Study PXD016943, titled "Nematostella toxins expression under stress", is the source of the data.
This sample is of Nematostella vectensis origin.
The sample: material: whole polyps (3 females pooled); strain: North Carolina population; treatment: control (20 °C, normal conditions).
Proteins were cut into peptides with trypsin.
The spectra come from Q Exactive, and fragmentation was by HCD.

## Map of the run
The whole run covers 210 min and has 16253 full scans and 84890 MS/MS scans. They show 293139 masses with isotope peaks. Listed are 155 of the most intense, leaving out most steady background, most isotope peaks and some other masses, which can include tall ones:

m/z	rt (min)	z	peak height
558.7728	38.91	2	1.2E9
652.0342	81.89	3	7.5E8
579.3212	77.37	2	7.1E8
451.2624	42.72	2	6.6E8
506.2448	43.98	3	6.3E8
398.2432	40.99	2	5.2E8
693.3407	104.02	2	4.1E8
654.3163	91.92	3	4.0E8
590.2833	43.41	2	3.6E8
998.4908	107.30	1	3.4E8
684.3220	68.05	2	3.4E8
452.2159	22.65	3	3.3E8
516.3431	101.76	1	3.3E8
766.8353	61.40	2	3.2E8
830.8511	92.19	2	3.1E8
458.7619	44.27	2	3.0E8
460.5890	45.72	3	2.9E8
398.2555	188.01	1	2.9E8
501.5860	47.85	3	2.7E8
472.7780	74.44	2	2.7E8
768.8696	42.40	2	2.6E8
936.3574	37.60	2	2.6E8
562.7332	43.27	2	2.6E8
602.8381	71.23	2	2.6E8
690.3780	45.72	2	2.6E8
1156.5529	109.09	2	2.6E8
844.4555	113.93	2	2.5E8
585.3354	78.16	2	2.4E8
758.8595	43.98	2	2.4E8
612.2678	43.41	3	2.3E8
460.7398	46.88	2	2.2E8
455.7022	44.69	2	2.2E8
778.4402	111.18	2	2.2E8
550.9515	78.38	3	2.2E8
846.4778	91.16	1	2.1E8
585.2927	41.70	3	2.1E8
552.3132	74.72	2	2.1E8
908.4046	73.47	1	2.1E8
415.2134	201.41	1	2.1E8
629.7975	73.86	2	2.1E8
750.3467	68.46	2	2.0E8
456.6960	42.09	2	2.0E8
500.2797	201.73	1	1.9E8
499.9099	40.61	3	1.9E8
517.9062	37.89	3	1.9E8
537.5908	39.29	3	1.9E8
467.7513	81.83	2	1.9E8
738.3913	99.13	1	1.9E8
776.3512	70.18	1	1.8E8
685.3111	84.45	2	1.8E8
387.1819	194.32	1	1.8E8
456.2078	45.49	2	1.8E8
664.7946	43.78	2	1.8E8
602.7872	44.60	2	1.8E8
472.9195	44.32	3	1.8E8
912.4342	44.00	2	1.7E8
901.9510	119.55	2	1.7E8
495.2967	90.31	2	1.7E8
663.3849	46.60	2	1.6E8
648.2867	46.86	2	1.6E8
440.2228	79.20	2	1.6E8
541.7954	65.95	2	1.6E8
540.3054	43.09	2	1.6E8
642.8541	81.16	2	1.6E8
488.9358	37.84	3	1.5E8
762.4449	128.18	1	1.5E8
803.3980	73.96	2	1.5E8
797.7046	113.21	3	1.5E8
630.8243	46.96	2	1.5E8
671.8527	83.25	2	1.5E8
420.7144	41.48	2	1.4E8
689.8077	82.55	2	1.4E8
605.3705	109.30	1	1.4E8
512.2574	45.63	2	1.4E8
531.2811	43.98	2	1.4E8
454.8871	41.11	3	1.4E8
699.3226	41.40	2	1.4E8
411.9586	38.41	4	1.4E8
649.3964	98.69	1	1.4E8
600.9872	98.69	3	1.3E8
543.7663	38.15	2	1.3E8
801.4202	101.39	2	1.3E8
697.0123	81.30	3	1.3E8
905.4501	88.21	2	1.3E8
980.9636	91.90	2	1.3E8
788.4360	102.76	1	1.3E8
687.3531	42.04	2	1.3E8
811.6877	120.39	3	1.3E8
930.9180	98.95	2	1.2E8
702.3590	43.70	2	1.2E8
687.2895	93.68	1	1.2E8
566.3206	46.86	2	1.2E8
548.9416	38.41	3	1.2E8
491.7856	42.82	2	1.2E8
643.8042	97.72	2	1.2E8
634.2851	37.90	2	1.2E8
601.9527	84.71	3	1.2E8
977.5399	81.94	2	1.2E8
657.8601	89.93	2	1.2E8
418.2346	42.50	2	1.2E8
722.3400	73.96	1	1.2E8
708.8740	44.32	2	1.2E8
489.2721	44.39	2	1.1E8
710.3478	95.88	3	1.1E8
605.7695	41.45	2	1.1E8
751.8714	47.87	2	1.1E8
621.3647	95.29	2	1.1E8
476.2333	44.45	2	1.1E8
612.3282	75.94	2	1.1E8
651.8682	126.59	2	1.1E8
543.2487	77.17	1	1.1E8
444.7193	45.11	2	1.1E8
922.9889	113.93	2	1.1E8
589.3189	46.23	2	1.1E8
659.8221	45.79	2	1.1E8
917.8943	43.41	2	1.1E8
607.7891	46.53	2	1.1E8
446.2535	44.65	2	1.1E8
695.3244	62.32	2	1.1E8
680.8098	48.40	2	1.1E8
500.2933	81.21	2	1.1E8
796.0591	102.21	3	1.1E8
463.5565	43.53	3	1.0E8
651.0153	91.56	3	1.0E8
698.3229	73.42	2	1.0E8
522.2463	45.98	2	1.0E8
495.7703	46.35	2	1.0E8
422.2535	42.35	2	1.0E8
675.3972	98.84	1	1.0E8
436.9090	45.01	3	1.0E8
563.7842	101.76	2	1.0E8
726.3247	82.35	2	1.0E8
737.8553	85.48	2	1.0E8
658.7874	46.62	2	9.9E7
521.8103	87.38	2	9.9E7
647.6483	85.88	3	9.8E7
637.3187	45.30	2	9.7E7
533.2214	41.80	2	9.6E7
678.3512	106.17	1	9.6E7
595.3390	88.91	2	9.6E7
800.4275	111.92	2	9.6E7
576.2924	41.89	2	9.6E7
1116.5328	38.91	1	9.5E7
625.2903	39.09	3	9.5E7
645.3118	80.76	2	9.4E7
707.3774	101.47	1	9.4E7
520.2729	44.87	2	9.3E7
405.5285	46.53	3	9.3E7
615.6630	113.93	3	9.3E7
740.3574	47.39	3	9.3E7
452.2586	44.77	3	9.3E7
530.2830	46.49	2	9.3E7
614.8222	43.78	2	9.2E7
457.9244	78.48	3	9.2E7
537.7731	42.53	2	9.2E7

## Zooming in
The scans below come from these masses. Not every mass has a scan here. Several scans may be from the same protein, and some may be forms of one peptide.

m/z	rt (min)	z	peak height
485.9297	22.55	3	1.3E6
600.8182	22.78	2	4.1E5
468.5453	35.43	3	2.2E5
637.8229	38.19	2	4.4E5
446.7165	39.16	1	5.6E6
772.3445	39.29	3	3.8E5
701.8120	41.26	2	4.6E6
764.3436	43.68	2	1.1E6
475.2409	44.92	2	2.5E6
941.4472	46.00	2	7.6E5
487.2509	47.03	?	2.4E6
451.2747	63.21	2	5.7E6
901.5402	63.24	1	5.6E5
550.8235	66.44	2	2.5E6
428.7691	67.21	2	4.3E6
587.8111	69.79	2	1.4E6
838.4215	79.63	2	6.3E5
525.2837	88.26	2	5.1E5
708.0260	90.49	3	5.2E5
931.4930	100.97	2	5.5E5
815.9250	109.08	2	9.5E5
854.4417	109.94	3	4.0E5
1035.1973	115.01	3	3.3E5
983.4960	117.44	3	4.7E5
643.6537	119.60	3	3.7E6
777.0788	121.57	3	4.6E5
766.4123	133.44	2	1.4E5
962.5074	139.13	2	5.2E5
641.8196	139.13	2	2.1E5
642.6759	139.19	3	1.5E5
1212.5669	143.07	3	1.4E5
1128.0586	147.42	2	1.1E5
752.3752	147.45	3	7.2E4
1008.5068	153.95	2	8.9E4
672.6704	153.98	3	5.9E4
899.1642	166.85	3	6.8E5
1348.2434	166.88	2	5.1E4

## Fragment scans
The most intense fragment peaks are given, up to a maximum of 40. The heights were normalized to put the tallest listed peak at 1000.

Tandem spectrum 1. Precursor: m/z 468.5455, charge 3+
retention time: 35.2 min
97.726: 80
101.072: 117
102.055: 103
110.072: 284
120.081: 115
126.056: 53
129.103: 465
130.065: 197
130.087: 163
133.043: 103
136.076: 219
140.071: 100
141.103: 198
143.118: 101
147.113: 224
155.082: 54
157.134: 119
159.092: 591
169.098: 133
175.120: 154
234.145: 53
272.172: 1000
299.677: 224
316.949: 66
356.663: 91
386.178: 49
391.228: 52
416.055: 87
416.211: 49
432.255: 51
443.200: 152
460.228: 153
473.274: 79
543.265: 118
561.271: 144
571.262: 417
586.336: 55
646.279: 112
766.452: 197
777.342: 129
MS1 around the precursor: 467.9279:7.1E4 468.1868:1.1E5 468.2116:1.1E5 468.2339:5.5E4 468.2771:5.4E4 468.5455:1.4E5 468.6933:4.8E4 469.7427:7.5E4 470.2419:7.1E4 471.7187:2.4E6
Proposed sequence: RGDGGQWGDSDPR via the M+1 peak 0.99
Protein: DZF domain-containing protein (NEMVEDRAFT_v1g11096, A7S2H5)
Explained peaks: 272.172 -> y(2); 159.092 -> imm. W; 571.262 -> b(6); 175.120 -> y(1); 443.200 -> b(5); 543.265 -> a(6); 101.072 -> imm. Q; 646.279 -> y(6); 386.178 -> b(4)

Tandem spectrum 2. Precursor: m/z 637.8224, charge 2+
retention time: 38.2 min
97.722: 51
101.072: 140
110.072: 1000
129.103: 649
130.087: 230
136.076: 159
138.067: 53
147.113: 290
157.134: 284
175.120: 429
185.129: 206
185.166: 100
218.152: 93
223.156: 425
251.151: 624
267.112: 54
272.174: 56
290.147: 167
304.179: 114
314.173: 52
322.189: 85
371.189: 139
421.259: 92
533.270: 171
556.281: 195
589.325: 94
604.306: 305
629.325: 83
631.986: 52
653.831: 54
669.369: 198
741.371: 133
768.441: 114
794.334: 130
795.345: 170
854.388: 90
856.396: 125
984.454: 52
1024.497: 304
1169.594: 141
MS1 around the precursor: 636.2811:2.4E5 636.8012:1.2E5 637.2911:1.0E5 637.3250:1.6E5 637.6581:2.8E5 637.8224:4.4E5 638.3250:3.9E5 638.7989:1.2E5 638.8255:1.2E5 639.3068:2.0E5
Proposed sequence: HLAVYTEQDAK 0.90
Protein: Cilia- and flagella-associated protein 36 (NEMVEDRAFT_v1g212454, A7SHQ3)
Explained peaks: 110.072 -> imm. H; 129.103 -> y(1)-H2O; 251.151 -> b(2); 223.156 -> a(2); 1024.497 -> y(9); 147.113 -> y(1); 157.134 -> int(LA-CO); 130.087 -> y(1)-NH3; 185.129 -> int(LA); 136.076 -> imm. Y; 101.072 -> imm. Q; 304.179 -> b(3)-H2O; 218.152 -> y(2); 421.259 -> b(4); 854.388 -> y(7); 322.189 -> b(3)

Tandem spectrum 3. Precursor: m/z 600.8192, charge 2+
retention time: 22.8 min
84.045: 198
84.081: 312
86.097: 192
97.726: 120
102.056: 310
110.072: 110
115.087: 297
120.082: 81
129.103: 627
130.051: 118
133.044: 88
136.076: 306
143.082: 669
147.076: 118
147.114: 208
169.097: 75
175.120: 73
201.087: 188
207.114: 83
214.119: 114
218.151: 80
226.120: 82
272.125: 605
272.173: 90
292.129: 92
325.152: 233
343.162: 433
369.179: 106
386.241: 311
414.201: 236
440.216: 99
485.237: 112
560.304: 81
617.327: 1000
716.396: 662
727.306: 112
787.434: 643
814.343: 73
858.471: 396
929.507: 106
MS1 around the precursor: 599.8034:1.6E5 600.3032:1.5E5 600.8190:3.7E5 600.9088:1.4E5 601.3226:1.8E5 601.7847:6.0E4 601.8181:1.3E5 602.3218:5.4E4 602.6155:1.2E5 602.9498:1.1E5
Proposed sequence: AAEAAAVGSSPAAK 0.99
Protein: Cilia- and flagella-associated protein 36 (NEMVEDRAFT_v1g212454, A7SHQ3)
Explained peaks: 617.327 -> y(7); 143.082 -> b(2); 716.396 -> y(8); 787.434 -> y(9); 129.103 -> y(1)-H2O; 272.125 -> b(3); 343.162 -> b(4); 858.471 -> y(10); 84.081 -> imm. K-NH3; 386.241 -> y(4); 102.056 -> imm. E; 115.087 -> a(2); 414.201 -> b(5); 325.152 -> b(4)-H2O; 147.114 -> y(1); 84.045 -> imm. E-H2O; 201.087 -> int(AE); 214.119 -> int(AAA); 485.237 -> b(6); 929.507 -> y(11); 560.304 -> y(6); 218.151 -> y(2); 169.097 -> int(PA)

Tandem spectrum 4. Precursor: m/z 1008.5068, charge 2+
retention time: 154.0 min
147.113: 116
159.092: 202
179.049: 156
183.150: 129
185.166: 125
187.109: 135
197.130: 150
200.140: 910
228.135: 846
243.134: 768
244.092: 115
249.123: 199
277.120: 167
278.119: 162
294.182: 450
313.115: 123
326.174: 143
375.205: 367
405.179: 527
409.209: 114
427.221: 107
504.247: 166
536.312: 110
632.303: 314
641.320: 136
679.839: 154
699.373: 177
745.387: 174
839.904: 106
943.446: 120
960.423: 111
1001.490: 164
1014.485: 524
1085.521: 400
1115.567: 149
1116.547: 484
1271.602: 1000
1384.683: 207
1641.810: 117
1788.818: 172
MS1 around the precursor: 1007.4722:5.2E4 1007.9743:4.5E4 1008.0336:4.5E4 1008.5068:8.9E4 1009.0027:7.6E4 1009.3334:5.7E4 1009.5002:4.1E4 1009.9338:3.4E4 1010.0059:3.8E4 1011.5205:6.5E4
Proposed sequence: NIFEQIWAAEDYEIFK 0.90
Protein: Cilia- and flagella-associated protein 36 (NEMVEDRAFT_v1g212454, A7SHQ3)
Explained peaks: 1271.602 -> y(10); 200.140 -> a(2); 228.135 -> b(2); 243.134 -> int(EI); 405.179 -> int(FEQ); 1014.485 -> y(8); 294.182 -> y(2); 1085.521 -> y(9); 375.205 -> b(3); 632.303 -> b(5); 1384.683 -> y(11); 159.092 -> imm. W; 249.123 -> int(FE-CO); 699.373 -> y(5); 745.387 -> b(6); 277.120 -> int(FE); 504.247 -> b(4); 943.446 -> y(7); 147.113 -> y(1); 536.312 -> y(4)

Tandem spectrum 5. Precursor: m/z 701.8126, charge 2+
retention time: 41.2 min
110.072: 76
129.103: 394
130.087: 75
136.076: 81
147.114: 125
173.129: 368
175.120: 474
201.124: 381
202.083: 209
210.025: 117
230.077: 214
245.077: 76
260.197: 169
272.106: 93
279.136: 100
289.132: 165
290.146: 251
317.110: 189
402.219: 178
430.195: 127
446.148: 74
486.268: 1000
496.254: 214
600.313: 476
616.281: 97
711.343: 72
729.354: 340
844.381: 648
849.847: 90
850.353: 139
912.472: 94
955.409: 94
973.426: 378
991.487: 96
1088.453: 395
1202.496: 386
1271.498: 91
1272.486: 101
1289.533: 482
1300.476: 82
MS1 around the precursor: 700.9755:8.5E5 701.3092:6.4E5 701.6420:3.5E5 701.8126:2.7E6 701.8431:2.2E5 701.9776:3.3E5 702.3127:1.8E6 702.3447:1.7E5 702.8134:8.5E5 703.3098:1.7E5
Proposed sequence: ISNDEDENPVDR 0.99
Protein: serine--tRNA ligase (NEMVEDRAFT_v1g239510, A7RN37)
Explained peaks: 486.268 -> y(4); 844.381 -> y(7); 1289.533 -> y(11); 600.313 -> y(5); 175.120 -> y(1); 1088.453 -> y(9); 1202.496 -> y(10); 201.124 -> b(2); 973.426 -> y(8); 173.129 -> a(2); 729.354 -> y(6); 290.146 -> y(2); 230.077 -> int(ND); 202.083 -> int(SN); 317.110 -> int(SND); 430.195 -> b(4); 955.409 -> y(8)-H2O; 245.077 -> int(DE); 711.343 -> y(6)-H2O

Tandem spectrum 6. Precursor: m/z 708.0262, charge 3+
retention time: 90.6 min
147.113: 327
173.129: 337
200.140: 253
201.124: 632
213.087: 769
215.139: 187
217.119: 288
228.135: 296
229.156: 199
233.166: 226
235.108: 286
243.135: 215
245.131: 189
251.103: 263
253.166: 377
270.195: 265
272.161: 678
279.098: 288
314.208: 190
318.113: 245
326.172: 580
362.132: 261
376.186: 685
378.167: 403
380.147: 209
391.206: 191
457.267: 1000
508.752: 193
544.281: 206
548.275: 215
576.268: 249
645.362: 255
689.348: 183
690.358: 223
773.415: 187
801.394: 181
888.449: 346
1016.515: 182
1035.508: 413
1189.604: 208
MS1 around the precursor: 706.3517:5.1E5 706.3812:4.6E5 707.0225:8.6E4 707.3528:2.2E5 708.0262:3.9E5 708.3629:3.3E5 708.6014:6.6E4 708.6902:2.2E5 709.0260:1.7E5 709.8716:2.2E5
Proposed sequence: IRPFMEQNAFDDQGNLVK 0.90
Protein: Phytanoyl-CoA dioxygenase (NEMVEDRAFT_v1g231484, A7T6W8)
Explained peaks: 1035.508 -> y(9); 253.166 -> b(2)-NH3; 888.449 -> y(8); 147.113 -> y(1); 270.195 -> b(2); 645.362 -> b(5); 544.281 -> b(9)^2; 229.156 -> y(2)-NH3; 508.752 -> b(8)^2; 773.415 -> y(7); 1016.515 -> b(8)

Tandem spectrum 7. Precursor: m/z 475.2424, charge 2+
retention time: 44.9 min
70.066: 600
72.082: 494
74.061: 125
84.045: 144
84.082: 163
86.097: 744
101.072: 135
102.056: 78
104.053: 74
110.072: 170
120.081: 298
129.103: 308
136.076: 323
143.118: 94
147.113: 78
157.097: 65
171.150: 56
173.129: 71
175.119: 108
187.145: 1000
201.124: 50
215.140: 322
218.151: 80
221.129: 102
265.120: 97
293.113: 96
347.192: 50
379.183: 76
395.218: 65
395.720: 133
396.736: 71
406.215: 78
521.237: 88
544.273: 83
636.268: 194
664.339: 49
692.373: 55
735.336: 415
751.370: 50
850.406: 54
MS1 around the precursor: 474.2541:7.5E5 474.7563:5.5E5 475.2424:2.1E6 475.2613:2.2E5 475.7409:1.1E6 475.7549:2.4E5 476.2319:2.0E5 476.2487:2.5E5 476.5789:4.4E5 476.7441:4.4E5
Proposed sequence: TLVDDGMAK 0.99
Protein: serine--tRNA ligase (NEMVEDRAFT_v1g239510, A7RN37)
Explained peaks: 187.145 -> a(2); 86.097 -> imm. L/I; 72.082 -> imm. V; 735.336 -> y(7); 215.140 -> b(2); 129.103 -> y(1)-H2O; 636.268 -> y(6); 84.082 -> imm. K-NH3; 74.061 -> a(1); 521.237 -> y(5); 218.151 -> y(2); 147.113 -> y(1); 406.215 -> y(4); 104.053 -> imm. M; 201.124 -> y(2)-NH3

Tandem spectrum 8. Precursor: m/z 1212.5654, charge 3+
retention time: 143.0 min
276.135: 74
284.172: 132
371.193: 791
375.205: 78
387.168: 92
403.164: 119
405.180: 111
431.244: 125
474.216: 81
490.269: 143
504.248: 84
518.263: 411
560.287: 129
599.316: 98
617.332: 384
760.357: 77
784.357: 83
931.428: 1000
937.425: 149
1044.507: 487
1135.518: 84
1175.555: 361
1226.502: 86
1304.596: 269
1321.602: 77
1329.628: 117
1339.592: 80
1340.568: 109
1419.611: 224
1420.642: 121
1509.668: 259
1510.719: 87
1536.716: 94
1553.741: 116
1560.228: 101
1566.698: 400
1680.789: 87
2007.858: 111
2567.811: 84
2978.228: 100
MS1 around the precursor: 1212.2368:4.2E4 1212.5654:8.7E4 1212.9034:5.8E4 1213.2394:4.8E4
Proposed sequence: IEQFVIC[Carbamidomethyl]SPHDNISWEIFDEMIGNAEEFHK via the M+1 peak 0.90
Protein: serine--tRNA ligase (NEMVEDRAFT_v1g239510, A7RN37)
Explained peaks: 931.428 -> y(8); 371.193 -> b(3); 1044.507 -> y(9); 518.263 -> b(4); 1566.698 -> y(13); 617.332 -> b(5); 1175.555 -> y(10); 1304.596 -> y(11); 1509.668 -> y(25)^2; 1419.611 -> y(12); 490.269 -> a(4); 284.172 -> y(2); 560.287 -> y(4); 431.244 -> y(3); 403.164 -> int(SWE); 1553.741 -> b(13); 405.180 -> int(EQF); 599.316 -> b(5)-H2O; 1536.716 -> b(13)-NH3; 387.168 -> int(EQF-H2O); 504.248 -> int(EQFV); 375.205 -> int(QFV); 760.357 -> y(6); 276.135 -> int(QF)

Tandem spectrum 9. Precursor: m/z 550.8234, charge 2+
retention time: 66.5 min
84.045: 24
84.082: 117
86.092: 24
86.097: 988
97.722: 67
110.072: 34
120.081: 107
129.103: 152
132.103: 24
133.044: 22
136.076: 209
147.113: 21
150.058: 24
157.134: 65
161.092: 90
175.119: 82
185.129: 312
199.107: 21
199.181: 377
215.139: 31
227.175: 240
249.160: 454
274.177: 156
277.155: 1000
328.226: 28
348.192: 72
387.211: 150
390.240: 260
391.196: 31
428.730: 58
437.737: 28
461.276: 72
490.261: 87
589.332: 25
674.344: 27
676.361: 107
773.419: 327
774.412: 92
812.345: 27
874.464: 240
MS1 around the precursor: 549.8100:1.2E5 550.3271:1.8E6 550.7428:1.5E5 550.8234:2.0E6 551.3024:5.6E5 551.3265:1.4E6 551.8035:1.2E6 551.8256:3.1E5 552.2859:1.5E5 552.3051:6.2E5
Proposed sequence: LITPSVVSER 0.99
Protein: 40S ribosomal protein S25 (NEMVEDRAFT_v1g190935, A7SKY1)
Explained peaks: 86.097 -> imm. L/I; 199.181 -> a(2); 773.419 -> y(7); 227.175 -> b(2); 874.464 -> y(8); 387.211 -> y(7)^2; 676.361 -> y(6); 490.261 -> y(4); 175.119 -> y(1); 428.730 -> y(8)-H2O^2; 215.139 -> int(IT); 391.196 -> y(3); 328.226 -> b(3); 437.737 -> y(8)^2; 589.332 -> y(5); 84.045 -> imm. E-H2O; 199.107 -> int(TP)

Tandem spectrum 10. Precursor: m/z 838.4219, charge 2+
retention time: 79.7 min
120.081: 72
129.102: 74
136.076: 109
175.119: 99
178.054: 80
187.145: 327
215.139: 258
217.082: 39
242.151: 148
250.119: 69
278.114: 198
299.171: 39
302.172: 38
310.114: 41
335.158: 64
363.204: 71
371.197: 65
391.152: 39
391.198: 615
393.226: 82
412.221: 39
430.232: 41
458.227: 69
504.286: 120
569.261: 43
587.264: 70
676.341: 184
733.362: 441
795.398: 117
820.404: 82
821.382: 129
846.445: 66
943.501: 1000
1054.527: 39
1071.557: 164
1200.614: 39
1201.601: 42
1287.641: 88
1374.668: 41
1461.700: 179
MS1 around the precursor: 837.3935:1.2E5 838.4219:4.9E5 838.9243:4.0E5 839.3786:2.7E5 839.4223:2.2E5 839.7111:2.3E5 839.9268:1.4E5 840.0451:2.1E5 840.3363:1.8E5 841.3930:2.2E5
Proposed sequence: TLSSSEQPLGPGEAFR 0.99
Protein: DZF domain-containing protein (NEMVEDRAFT_v1g11096, A7S2H5)
Explained peaks: 943.501 -> y(9); 733.362 -> y(7); 187.145 -> a(2); 215.139 -> b(2); 676.341 -> y(6); 1461.700 -> y(14); 1071.557 -> y(10); 175.119 -> y(1); 1287.641 -> y(12); 393.226 -> y(3); 120.081 -> imm. F; 587.264 -> b(6)-H2O; 458.227 -> b(5)-H2O; 846.445 -> y(8); 371.197 -> b(4)-H2O; 1374.668 -> y(13); 1054.527 -> y(10)-NH3; 217.082 -> int(SE); 1200.614 -> y(11); 302.172 -> b(3)

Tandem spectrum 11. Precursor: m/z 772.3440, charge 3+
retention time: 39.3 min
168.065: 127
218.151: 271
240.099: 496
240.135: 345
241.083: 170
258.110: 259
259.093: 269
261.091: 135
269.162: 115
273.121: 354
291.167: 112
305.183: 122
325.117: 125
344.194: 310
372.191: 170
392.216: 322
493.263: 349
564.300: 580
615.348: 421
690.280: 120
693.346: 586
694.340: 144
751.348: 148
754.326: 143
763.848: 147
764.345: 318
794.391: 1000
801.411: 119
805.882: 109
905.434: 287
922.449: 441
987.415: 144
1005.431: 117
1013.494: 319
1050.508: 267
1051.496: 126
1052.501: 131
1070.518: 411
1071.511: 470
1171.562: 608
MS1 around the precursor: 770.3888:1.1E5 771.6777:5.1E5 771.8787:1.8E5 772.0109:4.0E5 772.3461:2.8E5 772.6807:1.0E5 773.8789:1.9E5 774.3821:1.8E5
Proposed sequence: EKEQEETMEEQQTEATSSAK via the M+2 peak 0.90; alternatively EKEQEETMEEQ[Deamidated]QTEATSSAK via the M+1 peak 0.05
Deamidation and a 13C precursor both add about 1 Da.
Protein: Nucleolar protein 56 (NEMVEDRAFT_v1g170437, A7SGM6)
Explained peaks, assuming the first: 794.391 -> y(8); 693.346 -> y(7); 564.300 -> y(6); 240.099 -> int(EQ-H2O); 922.449 -> y(9); 493.263 -> y(5); 240.135 -> b(2)-H2O; 392.216 -> y(4); 218.151 -> y(2); 259.093 -> int(EE); 1050.508 -> y(10); 258.110 -> int(EQ); 241.083 -> int(EE-H2O); 987.415 -> b(8)-H2O; 261.091 -> int(ME); 305.183 -> y(3); 1005.431 -> b(8)

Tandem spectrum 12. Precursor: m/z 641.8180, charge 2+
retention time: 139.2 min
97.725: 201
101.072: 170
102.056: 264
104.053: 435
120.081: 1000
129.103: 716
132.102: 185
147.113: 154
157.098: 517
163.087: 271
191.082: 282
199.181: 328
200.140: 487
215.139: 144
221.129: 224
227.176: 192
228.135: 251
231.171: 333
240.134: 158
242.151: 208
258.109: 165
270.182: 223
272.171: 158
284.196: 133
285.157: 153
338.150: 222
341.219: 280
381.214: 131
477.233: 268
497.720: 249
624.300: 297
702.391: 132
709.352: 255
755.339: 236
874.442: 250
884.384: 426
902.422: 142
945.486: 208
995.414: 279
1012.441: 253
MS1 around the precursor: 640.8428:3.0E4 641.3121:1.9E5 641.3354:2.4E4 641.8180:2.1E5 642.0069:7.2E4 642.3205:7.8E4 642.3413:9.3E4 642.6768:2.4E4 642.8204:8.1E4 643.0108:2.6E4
Proposed sequence: none found

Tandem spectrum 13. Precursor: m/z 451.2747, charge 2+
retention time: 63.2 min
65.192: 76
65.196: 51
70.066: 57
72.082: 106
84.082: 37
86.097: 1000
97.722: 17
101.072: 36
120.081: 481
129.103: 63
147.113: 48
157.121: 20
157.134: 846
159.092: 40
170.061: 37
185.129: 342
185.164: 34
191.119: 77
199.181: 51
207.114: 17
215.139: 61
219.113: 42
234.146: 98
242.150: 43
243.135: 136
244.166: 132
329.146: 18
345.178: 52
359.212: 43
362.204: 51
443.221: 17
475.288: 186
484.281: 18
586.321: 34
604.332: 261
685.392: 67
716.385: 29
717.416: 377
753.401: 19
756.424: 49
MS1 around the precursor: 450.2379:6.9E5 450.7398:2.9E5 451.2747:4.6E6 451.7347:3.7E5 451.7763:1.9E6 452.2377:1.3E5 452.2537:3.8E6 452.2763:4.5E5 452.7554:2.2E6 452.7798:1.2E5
Proposed sequence: ALLELQSK 0.99
Protein: 40S ribosomal protein S25 (NEMVEDRAFT_v1g190935, A7SKY1)
Explained peaks: 86.097 -> imm. L/I; 157.134 -> a(2); 717.416 -> y(6); 185.129 -> b(2); 604.332 -> y(5); 475.288 -> y(4); 243.135 -> int(LE); 234.146 -> y(2); 129.103 -> y(1)-H2O; 215.139 -> int(LE-CO); 345.178 -> y(3)-NH3; 362.204 -> y(3); 147.113 -> y(1); 242.150 -> int(LQ); 359.212 -> y(6)^2; 84.082 -> imm. K-NH3; 101.072 -> imm. Q; 586.321 -> y(5)-H2O; 484.281 -> int(LELQ)

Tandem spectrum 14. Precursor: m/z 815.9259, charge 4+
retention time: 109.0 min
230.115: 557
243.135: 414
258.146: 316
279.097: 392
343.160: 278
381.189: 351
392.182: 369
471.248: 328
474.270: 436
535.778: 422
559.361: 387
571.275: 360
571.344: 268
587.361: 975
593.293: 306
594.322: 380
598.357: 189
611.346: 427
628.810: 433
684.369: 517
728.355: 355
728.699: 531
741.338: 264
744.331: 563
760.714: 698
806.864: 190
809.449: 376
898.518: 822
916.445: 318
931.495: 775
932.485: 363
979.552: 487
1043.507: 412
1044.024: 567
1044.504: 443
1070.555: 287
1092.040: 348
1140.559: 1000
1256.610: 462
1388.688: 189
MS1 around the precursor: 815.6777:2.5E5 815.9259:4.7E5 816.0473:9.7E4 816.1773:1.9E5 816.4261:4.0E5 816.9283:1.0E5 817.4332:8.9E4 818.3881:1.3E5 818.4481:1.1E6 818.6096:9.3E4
Proposed sequence: IAKGEVPNVAPPPSAPAAMDEDAIMNEVLRR via the M+2 peak 0.60
Protein: Cilia- and flagella-associated protein 36 (NEMVEDRAFT_v1g212454, A7SHQ3), if the peptide is right
Explained peaks: 1140.559 -> y(21)^2; 760.714 -> y(21)^3; 979.552 -> b(10); 1043.507 -> y(19)^2; 809.449 -> b(8); 728.355 -> y(20)^3; 1092.040 -> y(20)^2; 343.160 -> int(NEV); 598.357 -> b(6)

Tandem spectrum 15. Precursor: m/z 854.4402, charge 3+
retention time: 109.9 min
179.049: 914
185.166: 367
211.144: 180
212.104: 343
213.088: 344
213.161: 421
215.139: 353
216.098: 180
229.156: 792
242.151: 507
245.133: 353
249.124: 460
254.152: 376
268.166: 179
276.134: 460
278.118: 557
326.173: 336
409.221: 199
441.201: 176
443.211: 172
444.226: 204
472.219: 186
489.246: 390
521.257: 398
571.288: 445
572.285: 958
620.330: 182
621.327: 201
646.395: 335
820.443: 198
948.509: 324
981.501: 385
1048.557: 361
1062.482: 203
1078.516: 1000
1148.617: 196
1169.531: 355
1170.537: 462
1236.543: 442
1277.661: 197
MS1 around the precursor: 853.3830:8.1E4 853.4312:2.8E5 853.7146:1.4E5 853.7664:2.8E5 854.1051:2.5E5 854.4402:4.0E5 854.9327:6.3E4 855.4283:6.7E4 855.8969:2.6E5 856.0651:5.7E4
Proposed sequence: HGTIYPNEQELQTVQSIVSASEK via the M+3 peak 0.85; alternatively HGTIYPNEQELQ[Deamidated]TVQSIVSASEK via the M+2 peak 0.05
Deamidation and a 13C precursor both add about 1 Da.
Protein: DZF domain-containing protein (NEMVEDRAFT_v1g11096, A7S2H5)
Explained peaks, assuming the first: 572.285 -> b(5); 1170.537 -> b(10) isotope; 521.257 -> y(5); 1169.531 -> b(10); 948.509 -> y(9); 409.221 -> b(4); 820.443 -> y(8); 1148.617 -> y(11); 620.330 -> y(6)

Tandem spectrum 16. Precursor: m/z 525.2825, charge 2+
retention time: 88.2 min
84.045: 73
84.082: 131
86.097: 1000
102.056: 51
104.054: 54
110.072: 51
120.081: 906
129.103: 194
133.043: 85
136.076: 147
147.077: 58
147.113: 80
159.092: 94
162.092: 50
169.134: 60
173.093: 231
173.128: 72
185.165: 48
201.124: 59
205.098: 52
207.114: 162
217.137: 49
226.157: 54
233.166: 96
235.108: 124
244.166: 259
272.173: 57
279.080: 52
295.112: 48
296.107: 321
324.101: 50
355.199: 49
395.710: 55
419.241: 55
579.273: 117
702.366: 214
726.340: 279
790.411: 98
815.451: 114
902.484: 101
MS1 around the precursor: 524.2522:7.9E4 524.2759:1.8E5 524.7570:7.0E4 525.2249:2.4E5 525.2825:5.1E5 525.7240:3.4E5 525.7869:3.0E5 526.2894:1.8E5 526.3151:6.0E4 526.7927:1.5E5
Proposed sequence: FSISEIEPK 0.99
Protein: N-terminal amino-acid N(alpha)-acetyltransferase NatA (NEMVEDRAFT_v1g230324, A7SJ87)
Explained peaks: 86.097 -> imm. L/I; 120.081 -> imm. F; 244.166 -> y(2); 702.366 -> y(6); 129.103 -> y(1)-H2O; 207.114 -> a(2); 84.082 -> imm. K-NH3; 235.108 -> b(2); 815.451 -> y(7); 902.484 -> y(8); 147.113 -> y(1); 84.045 -> imm. E-H2O; 173.128 -> int(SI-CO); 201.124 -> int(SI); 226.157 -> y(2)-H2O; 102.056 -> imm. E; 355.199 -> y(3)-H2O

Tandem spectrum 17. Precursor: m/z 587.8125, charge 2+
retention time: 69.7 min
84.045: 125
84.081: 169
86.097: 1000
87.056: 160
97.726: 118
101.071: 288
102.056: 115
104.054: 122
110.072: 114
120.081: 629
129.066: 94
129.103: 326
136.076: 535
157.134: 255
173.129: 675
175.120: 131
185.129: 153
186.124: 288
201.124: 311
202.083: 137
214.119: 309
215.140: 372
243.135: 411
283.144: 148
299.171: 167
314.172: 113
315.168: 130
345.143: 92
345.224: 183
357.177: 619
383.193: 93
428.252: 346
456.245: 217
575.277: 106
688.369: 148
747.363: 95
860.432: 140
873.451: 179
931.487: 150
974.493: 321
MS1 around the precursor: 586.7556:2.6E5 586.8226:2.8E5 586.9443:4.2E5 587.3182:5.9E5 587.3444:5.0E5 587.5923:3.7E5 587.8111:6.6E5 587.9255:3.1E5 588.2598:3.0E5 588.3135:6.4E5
Proposed sequence: SITGQLDDGIR 0.99
Protein: Uncharacterized protein (NEMVEDRAFT_v1g202490, A7RUV3)
Explained peaks: 86.097 -> imm. L/I; 173.129 -> a(2); 357.177 -> int(QLD); 974.493 -> y(9); 201.124 -> b(2); 101.071 -> imm. Q; 345.224 -> y(3); 873.451 -> y(8); 299.171 -> int(GQL); 688.369 -> y(6); 175.120 -> y(1); 84.045 -> imm. Q-NH3; 575.277 -> y(5)

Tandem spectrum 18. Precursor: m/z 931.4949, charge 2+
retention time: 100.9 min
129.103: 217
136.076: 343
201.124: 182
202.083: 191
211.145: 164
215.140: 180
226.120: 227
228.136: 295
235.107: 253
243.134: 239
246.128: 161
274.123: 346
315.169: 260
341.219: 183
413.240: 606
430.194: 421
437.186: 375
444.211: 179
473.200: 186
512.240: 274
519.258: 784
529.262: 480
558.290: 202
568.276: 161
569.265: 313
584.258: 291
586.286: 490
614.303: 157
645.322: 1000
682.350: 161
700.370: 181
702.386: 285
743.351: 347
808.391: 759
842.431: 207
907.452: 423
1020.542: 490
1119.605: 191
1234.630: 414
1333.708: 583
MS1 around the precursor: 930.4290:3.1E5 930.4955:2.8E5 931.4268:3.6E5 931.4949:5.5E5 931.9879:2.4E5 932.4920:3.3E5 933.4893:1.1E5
Proposed sequence: VTDNVVDVIVYPSAQDK 0.90
Protein: RNA-binding protein 46 (NEMVEDRAFT_v1g200257, A7RPQ1)
Explained peaks: 645.322 -> y(6); 808.391 -> y(7); 413.240 -> int(VVDV); 1333.708 -> y(12); 1020.542 -> y(9); 529.262 -> b(5); 907.452 -> y(8); 430.194 -> b(4); 1234.630 -> y(11); 743.351 -> b(7); 136.076 -> imm. Y; 512.240 -> b(5)-NH3; 129.103 -> y(1)-H2O; 842.431 -> b(8); 1119.605 -> y(10); 201.124 -> b(2); 444.211 -> y(4)-NH3

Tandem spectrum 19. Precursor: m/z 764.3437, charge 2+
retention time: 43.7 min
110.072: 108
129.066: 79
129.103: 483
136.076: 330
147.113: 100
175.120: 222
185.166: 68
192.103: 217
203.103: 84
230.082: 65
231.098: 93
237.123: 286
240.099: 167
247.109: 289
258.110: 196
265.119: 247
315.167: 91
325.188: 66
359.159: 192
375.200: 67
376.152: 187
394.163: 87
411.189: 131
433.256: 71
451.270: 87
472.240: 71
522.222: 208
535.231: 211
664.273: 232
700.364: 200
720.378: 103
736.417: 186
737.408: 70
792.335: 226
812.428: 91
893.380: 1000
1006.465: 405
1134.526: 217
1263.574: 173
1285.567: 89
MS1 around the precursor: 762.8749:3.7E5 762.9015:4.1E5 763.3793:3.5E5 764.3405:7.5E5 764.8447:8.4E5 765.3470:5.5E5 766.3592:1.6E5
Proposed sequence: YTEQITQEC[Carbamidomethyl]AER 0.99
Protein: Uncharacterized protein (NEMVEDRAFT_v1g202490, A7RUV3)
Explained peaks: 893.380 -> y(7); 1006.465 -> y(8); 136.076 -> imm. Y; 247.109 -> b(2)-H2O; 237.123 -> a(2); 265.119 -> b(2); 664.273 -> y(5); 792.335 -> y(6); 175.120 -> y(1); 1134.526 -> y(9); 535.231 -> y(4); 522.222 -> b(4); 258.110 -> int(EQ); 359.159 -> int(TEQ); 376.152 -> b(3)-H2O; 1263.574 -> y(10); 240.099 -> int(EQ-H2O); 231.098 -> int(TE); 394.163 -> b(3); 203.103 -> int(TE-CO); 472.240 -> int(TEQI); 375.200 -> y(3)

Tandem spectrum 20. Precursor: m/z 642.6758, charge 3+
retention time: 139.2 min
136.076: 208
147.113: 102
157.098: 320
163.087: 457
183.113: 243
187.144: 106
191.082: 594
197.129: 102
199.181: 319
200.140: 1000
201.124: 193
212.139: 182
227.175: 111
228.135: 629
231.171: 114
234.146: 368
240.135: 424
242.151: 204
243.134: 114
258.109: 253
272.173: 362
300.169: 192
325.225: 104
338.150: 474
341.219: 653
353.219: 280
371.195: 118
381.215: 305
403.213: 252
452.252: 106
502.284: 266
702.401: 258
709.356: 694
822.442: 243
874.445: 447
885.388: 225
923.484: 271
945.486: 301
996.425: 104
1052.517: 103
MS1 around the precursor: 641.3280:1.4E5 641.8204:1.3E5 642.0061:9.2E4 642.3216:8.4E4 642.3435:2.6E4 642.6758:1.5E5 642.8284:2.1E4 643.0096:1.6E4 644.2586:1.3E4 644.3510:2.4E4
Proposed sequence: NLLLSTTEETIEQAFSK via the M+2 peak 0.99
Protein: RNA-binding protein 46 (NEMVEDRAFT_v1g200257, A7RPQ1)
Explained peaks: 200.140 -> a(2); 709.356 -> y(6); 341.219 -> b(3); 228.135 -> b(2); 234.146 -> y(2); 199.181 -> int(LL-CO); 381.215 -> y(3); 923.484 -> y(8); 258.109 -> int(EQ); 403.213 -> y(7)-NH3^2; 183.113 -> int(LS-H2O); 822.442 -> y(7); 201.124 -> int(LS); 371.195 -> int(IEQ); 243.134 -> int(IE); 227.175 -> int(LL); 452.252 -> y(4); 147.113 -> y(1)

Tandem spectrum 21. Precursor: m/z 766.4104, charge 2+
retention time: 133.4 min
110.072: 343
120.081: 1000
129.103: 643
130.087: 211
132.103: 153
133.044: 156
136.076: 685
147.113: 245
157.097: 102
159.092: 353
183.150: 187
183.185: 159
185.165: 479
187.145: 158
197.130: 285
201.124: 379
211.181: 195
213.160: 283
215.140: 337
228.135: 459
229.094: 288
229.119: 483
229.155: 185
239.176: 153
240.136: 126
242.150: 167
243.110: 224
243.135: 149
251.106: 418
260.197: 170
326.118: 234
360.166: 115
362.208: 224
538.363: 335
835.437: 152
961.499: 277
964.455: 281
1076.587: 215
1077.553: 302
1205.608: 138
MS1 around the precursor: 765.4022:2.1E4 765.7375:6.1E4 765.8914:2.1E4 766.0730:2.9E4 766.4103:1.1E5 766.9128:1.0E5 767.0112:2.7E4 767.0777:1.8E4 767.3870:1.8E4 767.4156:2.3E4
Proposed sequence: VLNQLEELLADM[Oxidation]K 0.99
Protein: CHD C-terminal 2 domain-containing protein (NEMVEDRAFT_v1g25276, A7S9J5)
Explained peaks: 129.103 -> y(1)-H2O; 185.165 -> a(2); 1077.553 -> y(9); 213.160 -> b(2); 147.113 -> y(1); 130.087 -> y(1)-NH3; 1205.608 -> y(10)

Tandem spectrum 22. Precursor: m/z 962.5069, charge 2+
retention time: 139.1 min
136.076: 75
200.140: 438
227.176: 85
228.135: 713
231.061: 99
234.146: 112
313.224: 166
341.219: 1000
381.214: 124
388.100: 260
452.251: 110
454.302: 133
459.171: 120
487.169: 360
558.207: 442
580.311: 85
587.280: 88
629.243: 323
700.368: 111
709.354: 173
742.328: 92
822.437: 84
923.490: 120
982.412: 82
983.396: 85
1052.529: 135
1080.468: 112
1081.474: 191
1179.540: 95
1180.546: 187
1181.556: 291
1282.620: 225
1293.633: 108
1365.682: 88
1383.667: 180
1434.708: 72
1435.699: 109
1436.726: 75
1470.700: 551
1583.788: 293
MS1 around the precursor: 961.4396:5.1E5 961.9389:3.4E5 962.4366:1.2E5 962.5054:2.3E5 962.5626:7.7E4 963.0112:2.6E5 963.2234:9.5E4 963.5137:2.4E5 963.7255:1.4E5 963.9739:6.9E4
Proposed sequence: NLLLSTTEETIEQAFSK 0.99
Protein: RNA-binding protein 46 (NEMVEDRAFT_v1g200257, A7RPQ1)
Explained peaks: 341.219 -> b(3); 228.135 -> b(2); 1470.700 -> y(13); 200.140 -> a(2); 1583.788 -> y(14); 1282.620 -> y(11); 1383.667 -> y(12); 709.354 -> y(6); 313.224 -> a(3); 1052.529 -> y(9); 454.302 -> b(4); 381.214 -> y(3); 923.490 -> y(8); 234.146 -> y(2); 452.251 -> y(4); 580.311 -> y(5); 227.176 -> int(LL); 822.437 -> y(7)

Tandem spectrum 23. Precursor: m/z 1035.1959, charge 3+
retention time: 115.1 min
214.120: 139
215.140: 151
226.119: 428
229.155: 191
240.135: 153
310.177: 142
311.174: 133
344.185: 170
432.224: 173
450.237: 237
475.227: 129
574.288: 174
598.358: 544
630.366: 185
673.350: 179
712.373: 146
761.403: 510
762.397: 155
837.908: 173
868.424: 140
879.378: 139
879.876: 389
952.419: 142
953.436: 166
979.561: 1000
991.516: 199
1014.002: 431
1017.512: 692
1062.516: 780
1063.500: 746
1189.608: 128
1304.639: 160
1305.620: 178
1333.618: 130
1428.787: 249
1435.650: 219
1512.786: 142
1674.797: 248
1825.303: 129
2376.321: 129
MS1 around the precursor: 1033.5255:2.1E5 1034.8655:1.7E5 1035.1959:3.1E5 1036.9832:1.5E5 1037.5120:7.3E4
Proposed sequence: IAKGEVPNVAPPPSAPAAMDEDAIMNEVLR via the M+1 peak 0.90
Protein: Cilia- and flagella-associated protein 36 (NEMVEDRAFT_v1g212454, A7SHQ3)
Explained peaks: 979.561 -> b(10); 1062.516 -> y(20)^2; 598.358 -> b(6); 761.403 -> y(6); 1014.002 -> y(19)^2; 1428.787 -> b(15); 1674.797 -> y(15); 450.237 -> int(PPPSA); 1435.650 -> y(12); 630.366 -> y(5); 837.908 -> y(15)^2; 1304.639 -> y(11); 240.135 -> int(APA); 214.120 -> int(NV); 311.174 -> int(VPN); 1189.608 -> y(10)

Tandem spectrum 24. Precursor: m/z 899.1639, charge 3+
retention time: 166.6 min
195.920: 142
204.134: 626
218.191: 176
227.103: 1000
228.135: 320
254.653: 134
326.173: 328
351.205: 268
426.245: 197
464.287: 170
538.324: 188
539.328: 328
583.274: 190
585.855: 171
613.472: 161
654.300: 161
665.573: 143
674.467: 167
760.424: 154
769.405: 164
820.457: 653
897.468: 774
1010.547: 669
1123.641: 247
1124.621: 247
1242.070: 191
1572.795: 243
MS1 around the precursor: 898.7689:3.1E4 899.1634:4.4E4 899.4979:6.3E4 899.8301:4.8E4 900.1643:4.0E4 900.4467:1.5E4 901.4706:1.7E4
Proposed sequence: VIAQEEVGALLPEVQEAVGDLALFGK 0.90
Protein: Nucleolar protein 56 (NEMVEDRAFT_v1g170437, A7SGM6)
Explained peaks: 227.103 -> int(PE); 897.468 -> b(9); 1010.547 -> b(10); 820.457 -> y(8); 204.134 -> y(2); 326.173 -> int(PEV); 228.135 -> int(VQ); 351.205 -> y(3); 1123.641 -> b(11); 583.274 -> int(PEVQE); 464.287 -> y(4); 769.405 -> b(7)

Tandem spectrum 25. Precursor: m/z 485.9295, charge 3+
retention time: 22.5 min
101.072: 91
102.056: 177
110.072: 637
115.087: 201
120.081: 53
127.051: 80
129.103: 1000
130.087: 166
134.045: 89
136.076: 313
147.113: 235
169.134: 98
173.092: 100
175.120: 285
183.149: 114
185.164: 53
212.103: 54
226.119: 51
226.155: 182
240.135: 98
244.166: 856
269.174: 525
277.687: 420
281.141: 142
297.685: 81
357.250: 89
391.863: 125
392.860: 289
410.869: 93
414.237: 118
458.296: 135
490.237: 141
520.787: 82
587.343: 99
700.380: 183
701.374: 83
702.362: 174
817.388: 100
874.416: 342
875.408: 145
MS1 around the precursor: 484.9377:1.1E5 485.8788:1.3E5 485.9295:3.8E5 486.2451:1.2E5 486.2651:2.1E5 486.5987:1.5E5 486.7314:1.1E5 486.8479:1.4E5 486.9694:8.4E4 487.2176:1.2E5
Proposed sequence: KKEPVGDDETLPK 0.99
Protein: serine--tRNA ligase (NEMVEDRAFT_v1g239510, A7RN37)
Explained peaks: 129.103 -> b(2)^2; 244.166 -> y(2); 874.416 -> y(8); 147.113 -> y(1); 226.155 -> y(2)-H2O; 102.056 -> imm. E; 702.362 -> y(6); 130.087 -> y(1)-NH3; 458.296 -> y(4); 817.388 -> y(7); 587.343 -> y(5); 357.250 -> y(3)

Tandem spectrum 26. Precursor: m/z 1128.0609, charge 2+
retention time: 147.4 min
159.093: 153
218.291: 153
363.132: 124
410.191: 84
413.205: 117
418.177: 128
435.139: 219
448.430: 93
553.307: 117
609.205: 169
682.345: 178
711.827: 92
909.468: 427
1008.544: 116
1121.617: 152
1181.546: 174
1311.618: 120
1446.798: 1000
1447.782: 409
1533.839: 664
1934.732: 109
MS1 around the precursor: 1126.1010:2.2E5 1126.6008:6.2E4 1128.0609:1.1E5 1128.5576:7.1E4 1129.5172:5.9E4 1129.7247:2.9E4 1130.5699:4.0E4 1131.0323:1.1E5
Proposed sequence: SSMGMDISPLDLVNIESFATK 0.90
Protein: Nucleolar protein 56 (NEMVEDRAFT_v1g170437, A7SGM6)
Explained peaks: 1446.798 -> y(13); 1533.839 -> y(14); 909.468 -> y(8); 435.139 -> int(MGMD); 682.345 -> y(6); 609.205 -> b(6); 1121.617 -> y(10); 363.132 -> b(4); 413.205 -> int(DISP); 553.307 -> y(5); 1008.544 -> y(9)

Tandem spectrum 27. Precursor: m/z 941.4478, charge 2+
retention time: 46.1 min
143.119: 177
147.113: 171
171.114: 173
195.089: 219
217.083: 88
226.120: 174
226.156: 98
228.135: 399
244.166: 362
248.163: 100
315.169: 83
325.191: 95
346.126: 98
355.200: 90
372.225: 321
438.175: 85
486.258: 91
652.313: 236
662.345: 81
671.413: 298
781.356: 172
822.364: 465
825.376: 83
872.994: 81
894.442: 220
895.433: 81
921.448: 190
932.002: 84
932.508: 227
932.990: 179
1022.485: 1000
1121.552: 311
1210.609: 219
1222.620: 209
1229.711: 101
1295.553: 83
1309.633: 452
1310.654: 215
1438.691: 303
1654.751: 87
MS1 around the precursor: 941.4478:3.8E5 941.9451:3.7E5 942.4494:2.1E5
Proposed sequence: LNSEESTVTVC[Carbamidomethyl]TTSEPK 0.99
Protein: DZF domain-containing protein (NEMVEDRAFT_v1g11096, A7S2H5)
Explained peaks: 1022.485 -> y(9); 822.364 -> y(7); 1309.633 -> y(12); 228.135 -> b(2); 244.166 -> y(2); 1121.552 -> y(10); 1438.691 -> y(13); 921.448 -> y(8); 147.113 -> y(1); 226.156 -> y(2)-H2O; 346.126 -> int(SEE); 355.200 -> y(3)-H2O; 217.083 -> int(SE); 1654.751 -> y(15); 315.169 -> b(3); 662.345 -> y(6)

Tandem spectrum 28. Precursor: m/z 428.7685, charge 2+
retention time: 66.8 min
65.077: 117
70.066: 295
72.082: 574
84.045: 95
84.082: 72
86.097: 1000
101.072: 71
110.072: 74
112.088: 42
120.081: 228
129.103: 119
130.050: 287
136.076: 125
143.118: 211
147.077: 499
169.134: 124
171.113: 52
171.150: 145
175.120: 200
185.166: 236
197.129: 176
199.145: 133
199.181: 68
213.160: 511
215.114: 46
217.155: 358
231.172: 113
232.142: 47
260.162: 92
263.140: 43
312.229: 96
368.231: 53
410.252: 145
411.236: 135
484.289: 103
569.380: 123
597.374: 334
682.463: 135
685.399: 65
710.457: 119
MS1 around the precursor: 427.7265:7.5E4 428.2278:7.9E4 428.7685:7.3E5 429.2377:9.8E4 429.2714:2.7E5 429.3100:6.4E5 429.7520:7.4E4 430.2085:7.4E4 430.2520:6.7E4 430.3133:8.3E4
Proposed sequence: VVLELAGR 0.35
Protein: DED domain-containing protein (NEMVEDRAFT_v1g218706, A7SWS8), if the peptide is right
Explained peaks: 86.097 -> imm. L/I; 72.082 -> imm. V; 175.120 -> y(1); 171.150 -> a(2); 199.145 -> b(2); 312.229 -> b(3); 84.045 -> imm. E-H2O; 232.142 -> y(2); 215.114 -> y(2)-NH3; 112.088 -> imm. R-NH3

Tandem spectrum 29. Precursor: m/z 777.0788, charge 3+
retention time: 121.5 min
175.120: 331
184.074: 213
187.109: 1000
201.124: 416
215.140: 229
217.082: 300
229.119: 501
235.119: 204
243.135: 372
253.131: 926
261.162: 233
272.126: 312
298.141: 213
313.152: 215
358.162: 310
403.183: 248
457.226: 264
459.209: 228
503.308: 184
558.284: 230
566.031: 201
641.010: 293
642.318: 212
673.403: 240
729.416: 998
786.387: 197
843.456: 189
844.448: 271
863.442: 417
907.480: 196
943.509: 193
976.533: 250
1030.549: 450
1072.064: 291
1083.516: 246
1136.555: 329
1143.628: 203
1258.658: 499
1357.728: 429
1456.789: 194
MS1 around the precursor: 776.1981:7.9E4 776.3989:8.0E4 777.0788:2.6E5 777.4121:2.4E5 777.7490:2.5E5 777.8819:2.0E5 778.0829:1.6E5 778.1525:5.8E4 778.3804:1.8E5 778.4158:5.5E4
Proposed sequence: SVTDIEVEVVDISVDPELKDK 0.99
Protein: Phospholipase A2 (NEMVEDRAFT_v1g199410, A7RMR9)
Explained peaks: 187.109 -> b(2); 729.416 -> y(6); 1258.658 -> y(11); 1030.549 -> y(9); 1357.728 -> y(12); 358.162 -> int(DIE); 1072.064 -> y(19)^2; 844.448 -> y(7); 403.183 -> b(4); 459.209 -> int(TDIE); 1143.628 -> y(10); 907.480 -> y(16)^2; 1456.789 -> y(13); 943.509 -> y(8)

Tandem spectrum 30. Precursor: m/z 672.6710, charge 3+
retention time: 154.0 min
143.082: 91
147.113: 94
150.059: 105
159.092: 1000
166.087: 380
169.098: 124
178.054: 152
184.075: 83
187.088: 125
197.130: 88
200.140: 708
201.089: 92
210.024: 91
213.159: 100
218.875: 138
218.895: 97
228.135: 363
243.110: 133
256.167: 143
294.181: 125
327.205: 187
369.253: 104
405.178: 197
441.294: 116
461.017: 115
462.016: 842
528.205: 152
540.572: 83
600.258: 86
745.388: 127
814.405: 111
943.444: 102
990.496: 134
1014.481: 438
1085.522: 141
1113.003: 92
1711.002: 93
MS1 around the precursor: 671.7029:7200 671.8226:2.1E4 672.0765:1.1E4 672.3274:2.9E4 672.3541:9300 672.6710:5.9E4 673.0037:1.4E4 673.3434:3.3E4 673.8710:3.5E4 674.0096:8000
Same neutral mass as scan 4, at another charge and at about the same time. The peaks in common include that scan's b(2), b(6), y(1), y(2), y(7), y(8) and y(9).
Proposed sequence: NIFEQIWAAEDYEIFK 0.99
Protein: Cilia- and flagella-associated protein 36 (NEMVEDRAFT_v1g212454, A7SHQ3)
Explained peaks: 159.092 -> imm. W; 200.140 -> a(2); 1014.481 -> y(8); 228.135 -> b(2); 405.178 -> int(FEQ); 1085.522 -> y(9); 745.388 -> b(6); 294.181 -> y(2); 814.405 -> y(6); 943.444 -> y(7); 147.113 -> y(1); 201.089 -> int(AE); 143.082 -> int(AA)

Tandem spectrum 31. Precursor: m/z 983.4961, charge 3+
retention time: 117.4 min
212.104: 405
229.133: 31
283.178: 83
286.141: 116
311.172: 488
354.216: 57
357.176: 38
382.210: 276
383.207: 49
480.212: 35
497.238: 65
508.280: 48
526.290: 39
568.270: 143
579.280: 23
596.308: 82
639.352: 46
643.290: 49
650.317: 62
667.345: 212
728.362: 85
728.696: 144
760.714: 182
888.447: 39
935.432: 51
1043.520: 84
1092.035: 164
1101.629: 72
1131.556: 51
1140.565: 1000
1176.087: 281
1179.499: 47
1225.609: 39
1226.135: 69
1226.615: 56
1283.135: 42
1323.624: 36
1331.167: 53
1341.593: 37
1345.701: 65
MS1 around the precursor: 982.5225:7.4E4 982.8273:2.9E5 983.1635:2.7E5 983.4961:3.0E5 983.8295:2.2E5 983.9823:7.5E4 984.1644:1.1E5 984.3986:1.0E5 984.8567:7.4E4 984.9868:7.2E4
Proposed sequence: GEVPNVAPPPSAPAAMDEDAIMNEVLRR via the M+2 peak 0.90
Protein: Cilia- and flagella-associated protein 36 (NEMVEDRAFT_v1g212454, A7SHQ3)
Explained peaks: 1140.565 -> y(21)^2; 311.172 -> int(VPN); 212.104 -> int(PN); 1176.087 -> y(22)^2; 382.210 -> int(PNVA); 667.345 -> b(7); 1092.035 -> y(20)^2; 286.141 -> b(3); 1043.520 -> y(19)^2; 596.308 -> b(6); 1101.629 -> y(9); 497.238 -> b(5); 1345.701 -> y(11); 650.317 -> b(7)-NH3; 1331.167 -> y(25)^2; 1131.556 -> y(21)-H2O^2; 639.352 -> a(7); 1225.609 -> y(23)^2; 480.212 -> b(5)-NH3; 579.280 -> b(6)-NH3

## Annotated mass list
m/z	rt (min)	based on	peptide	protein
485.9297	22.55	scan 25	KKEPVGDDETLPK	serine--tRNA ligase (A7RN37)
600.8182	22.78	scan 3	AAEAAAVGSSPAAK	Cilia- and flagella-associated protein 36 (A7SHQ3)
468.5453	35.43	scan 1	RGDGGQWGDSDPR via the M+1 peak	DZF domain-containing protein (A7S2H5)
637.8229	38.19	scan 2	HLAVYTEQDAK	Cilia- and flagella-associated protein 36 (A7SHQ3)
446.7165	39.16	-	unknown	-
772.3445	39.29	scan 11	EKEQEETMEEQQTEATSSAK via the M+2 peak	Nucleolar protein 56 (A7SGM6)
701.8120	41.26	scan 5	ISNDEDENPVDR	serine--tRNA ligase (A7RN37)
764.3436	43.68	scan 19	YTEQITQEC[Carbamidomethyl]AER	Uncharacterized protein (A7RUV3)
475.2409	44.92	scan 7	TLVDDGMAK	serine--tRNA ligase (A7RN37)
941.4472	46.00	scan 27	LNSEESTVTVC[Carbamidomethyl]TTSEPK	DZF domain-containing protein (A7S2H5)
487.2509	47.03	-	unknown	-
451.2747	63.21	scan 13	ALLELQSK	40S ribosomal protein S25 (A7SKY1)
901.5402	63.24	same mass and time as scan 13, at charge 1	ALLELQSK	40S ribosomal protein S25 (A7SKY1)
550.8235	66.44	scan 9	LITPSVVSER	40S ribosomal protein S25 (A7SKY1)
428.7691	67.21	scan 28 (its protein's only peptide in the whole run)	VVLELAGR (only a guess)	DED domain-containing protein (A7SWS8), if the peptide is right (rests on one peptide)
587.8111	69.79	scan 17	SITGQLDDGIR	Uncharacterized protein (A7RUV3)
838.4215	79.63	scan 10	TLSSSEQPLGPGEAFR	DZF domain-containing protein (A7S2H5)
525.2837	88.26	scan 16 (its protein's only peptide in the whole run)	FSISEIEPK	N-terminal amino-acid N(alpha)-acetyltransferase NatA (A7SJ87) (rests on one peptide)
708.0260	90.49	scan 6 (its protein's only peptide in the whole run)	IRPFMEQNAFDDQGNLVK	Phytanoyl-CoA dioxygenase (A7T6W8) (rests on one peptide)
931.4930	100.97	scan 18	VTDNVVDVIVYPSAQDK	RNA-binding protein 46 (A7RPQ1)
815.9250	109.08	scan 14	IAKGEVPNVAPPPSAPAAMDEDAIMNEVLRR via the M+2 peak (uncertain)	Cilia- and flagella-associated protein 36 (A7SHQ3), if the peptide is right
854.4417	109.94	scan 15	HGTIYPNEQELQTVQSIVSASEK via the M+3 peak	DZF domain-containing protein (A7S2H5)
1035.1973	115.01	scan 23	IAKGEVPNVAPPPSAPAAMDEDAIMNEVLR via the M+1 peak	Cilia- and flagella-associated protein 36 (A7SHQ3)
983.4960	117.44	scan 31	GEVPNVAPPPSAPAAMDEDAIMNEVLRR via the M+2 peak	Cilia- and flagella-associated protein 36 (A7SHQ3)
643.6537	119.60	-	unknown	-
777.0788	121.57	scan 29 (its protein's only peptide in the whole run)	SVTDIEVEVVDISVDPELKDK	Phospholipase A2 (A7RMR9) (rests on one peptide)
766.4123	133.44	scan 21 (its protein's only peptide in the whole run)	VLNQLEELLADM[Oxidation]K	CHD C-terminal 2 domain-containing protein (A7S9J5) (rests on one peptide)
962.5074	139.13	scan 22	NLLLSTTEETIEQAFSK	RNA-binding protein 46 (A7RPQ1)
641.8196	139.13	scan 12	unknown	-
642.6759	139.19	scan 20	NLLLSTTEETIEQAFSK via the M+2 peak	RNA-binding protein 46 (A7RPQ1)
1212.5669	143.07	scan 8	IEQFVIC[Carbamidomethyl]SPHDNISWEIFDEMIGNAEEFHK via the M+1 peak	serine--tRNA ligase (A7RN37)
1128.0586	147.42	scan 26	SSMGMDISPLDLVNIESFATK	Nucleolar protein 56 (A7SGM6)
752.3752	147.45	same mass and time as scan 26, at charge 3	SSMGMDISPLDLVNIESFATK	Nucleolar protein 56 (A7SGM6)
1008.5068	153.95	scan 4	NIFEQIWAAEDYEIFK	Cilia- and flagella-associated protein 36 (A7SHQ3)
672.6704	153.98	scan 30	NIFEQIWAAEDYEIFK	Cilia- and flagella-associated protein 36 (A7SHQ3)
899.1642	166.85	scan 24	VIAQEEVGALLPEVQEAVGDLALFGK	Nucleolar protein 56 (A7SGM6)
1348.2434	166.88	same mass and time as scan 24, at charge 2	VIAQEEVGALLPEVQEAVGDLALFGK	Nucleolar protein 56 (A7SGM6)

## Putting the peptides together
- Scans 1, 10, 15 and 27: 4 peptides of DZF domain-containing protein (NEMVEDRAFT_v1g11096, A7S2H5). These scans cover residues 88-100, 175-197, 291-307 and 405-420 of its 510 residues.
- Scans 2, 3, 4, 23, 30 and 31: 5 peptides of Cilia- and flagella-associated protein 36 (NEMVEDRAFT_v1g212454, A7SHQ3). These scans cover residues 94-109, 133-163, 226-239 and 349-359 of its 410 residues. Scan 14 may belong here too.
- Scans 5, 7, 8 and 25: 4 peptides of serine--tRNA ligase (NEMVEDRAFT_v1g239510, A7RN37). These scans cover residues 70-82, 109-117, 146-157 and 321-350 of its 507 residues.
- Scans 9 and 13: 2 peptides of 40S ribosomal protein S25 (NEMVEDRAFT_v1g190935, A7SKY1). These scans cover residues 65-74 and 85-92 of its 116 residues.
- Scans 11, 24 and 26: 3 peptides of Nucleolar protein 56 (NEMVEDRAFT_v1g170437, A7SGM6). These scans cover residues 18-43, 251-271 and 479-498 of its 538 residues.
- Scans 17 and 19: 2 peptides of Uncharacterized protein (NEMVEDRAFT_v1g202490, A7RUV3). These scans cover residues 111-121 and 307-318 of its 365 residues.
- Scans 18, 20 and 22: 2 peptides of RNA-binding protein 46 (NEMVEDRAFT_v1g200257, A7RPQ1). These scans cover residues 160-176 and 238-254 of its 411 residues.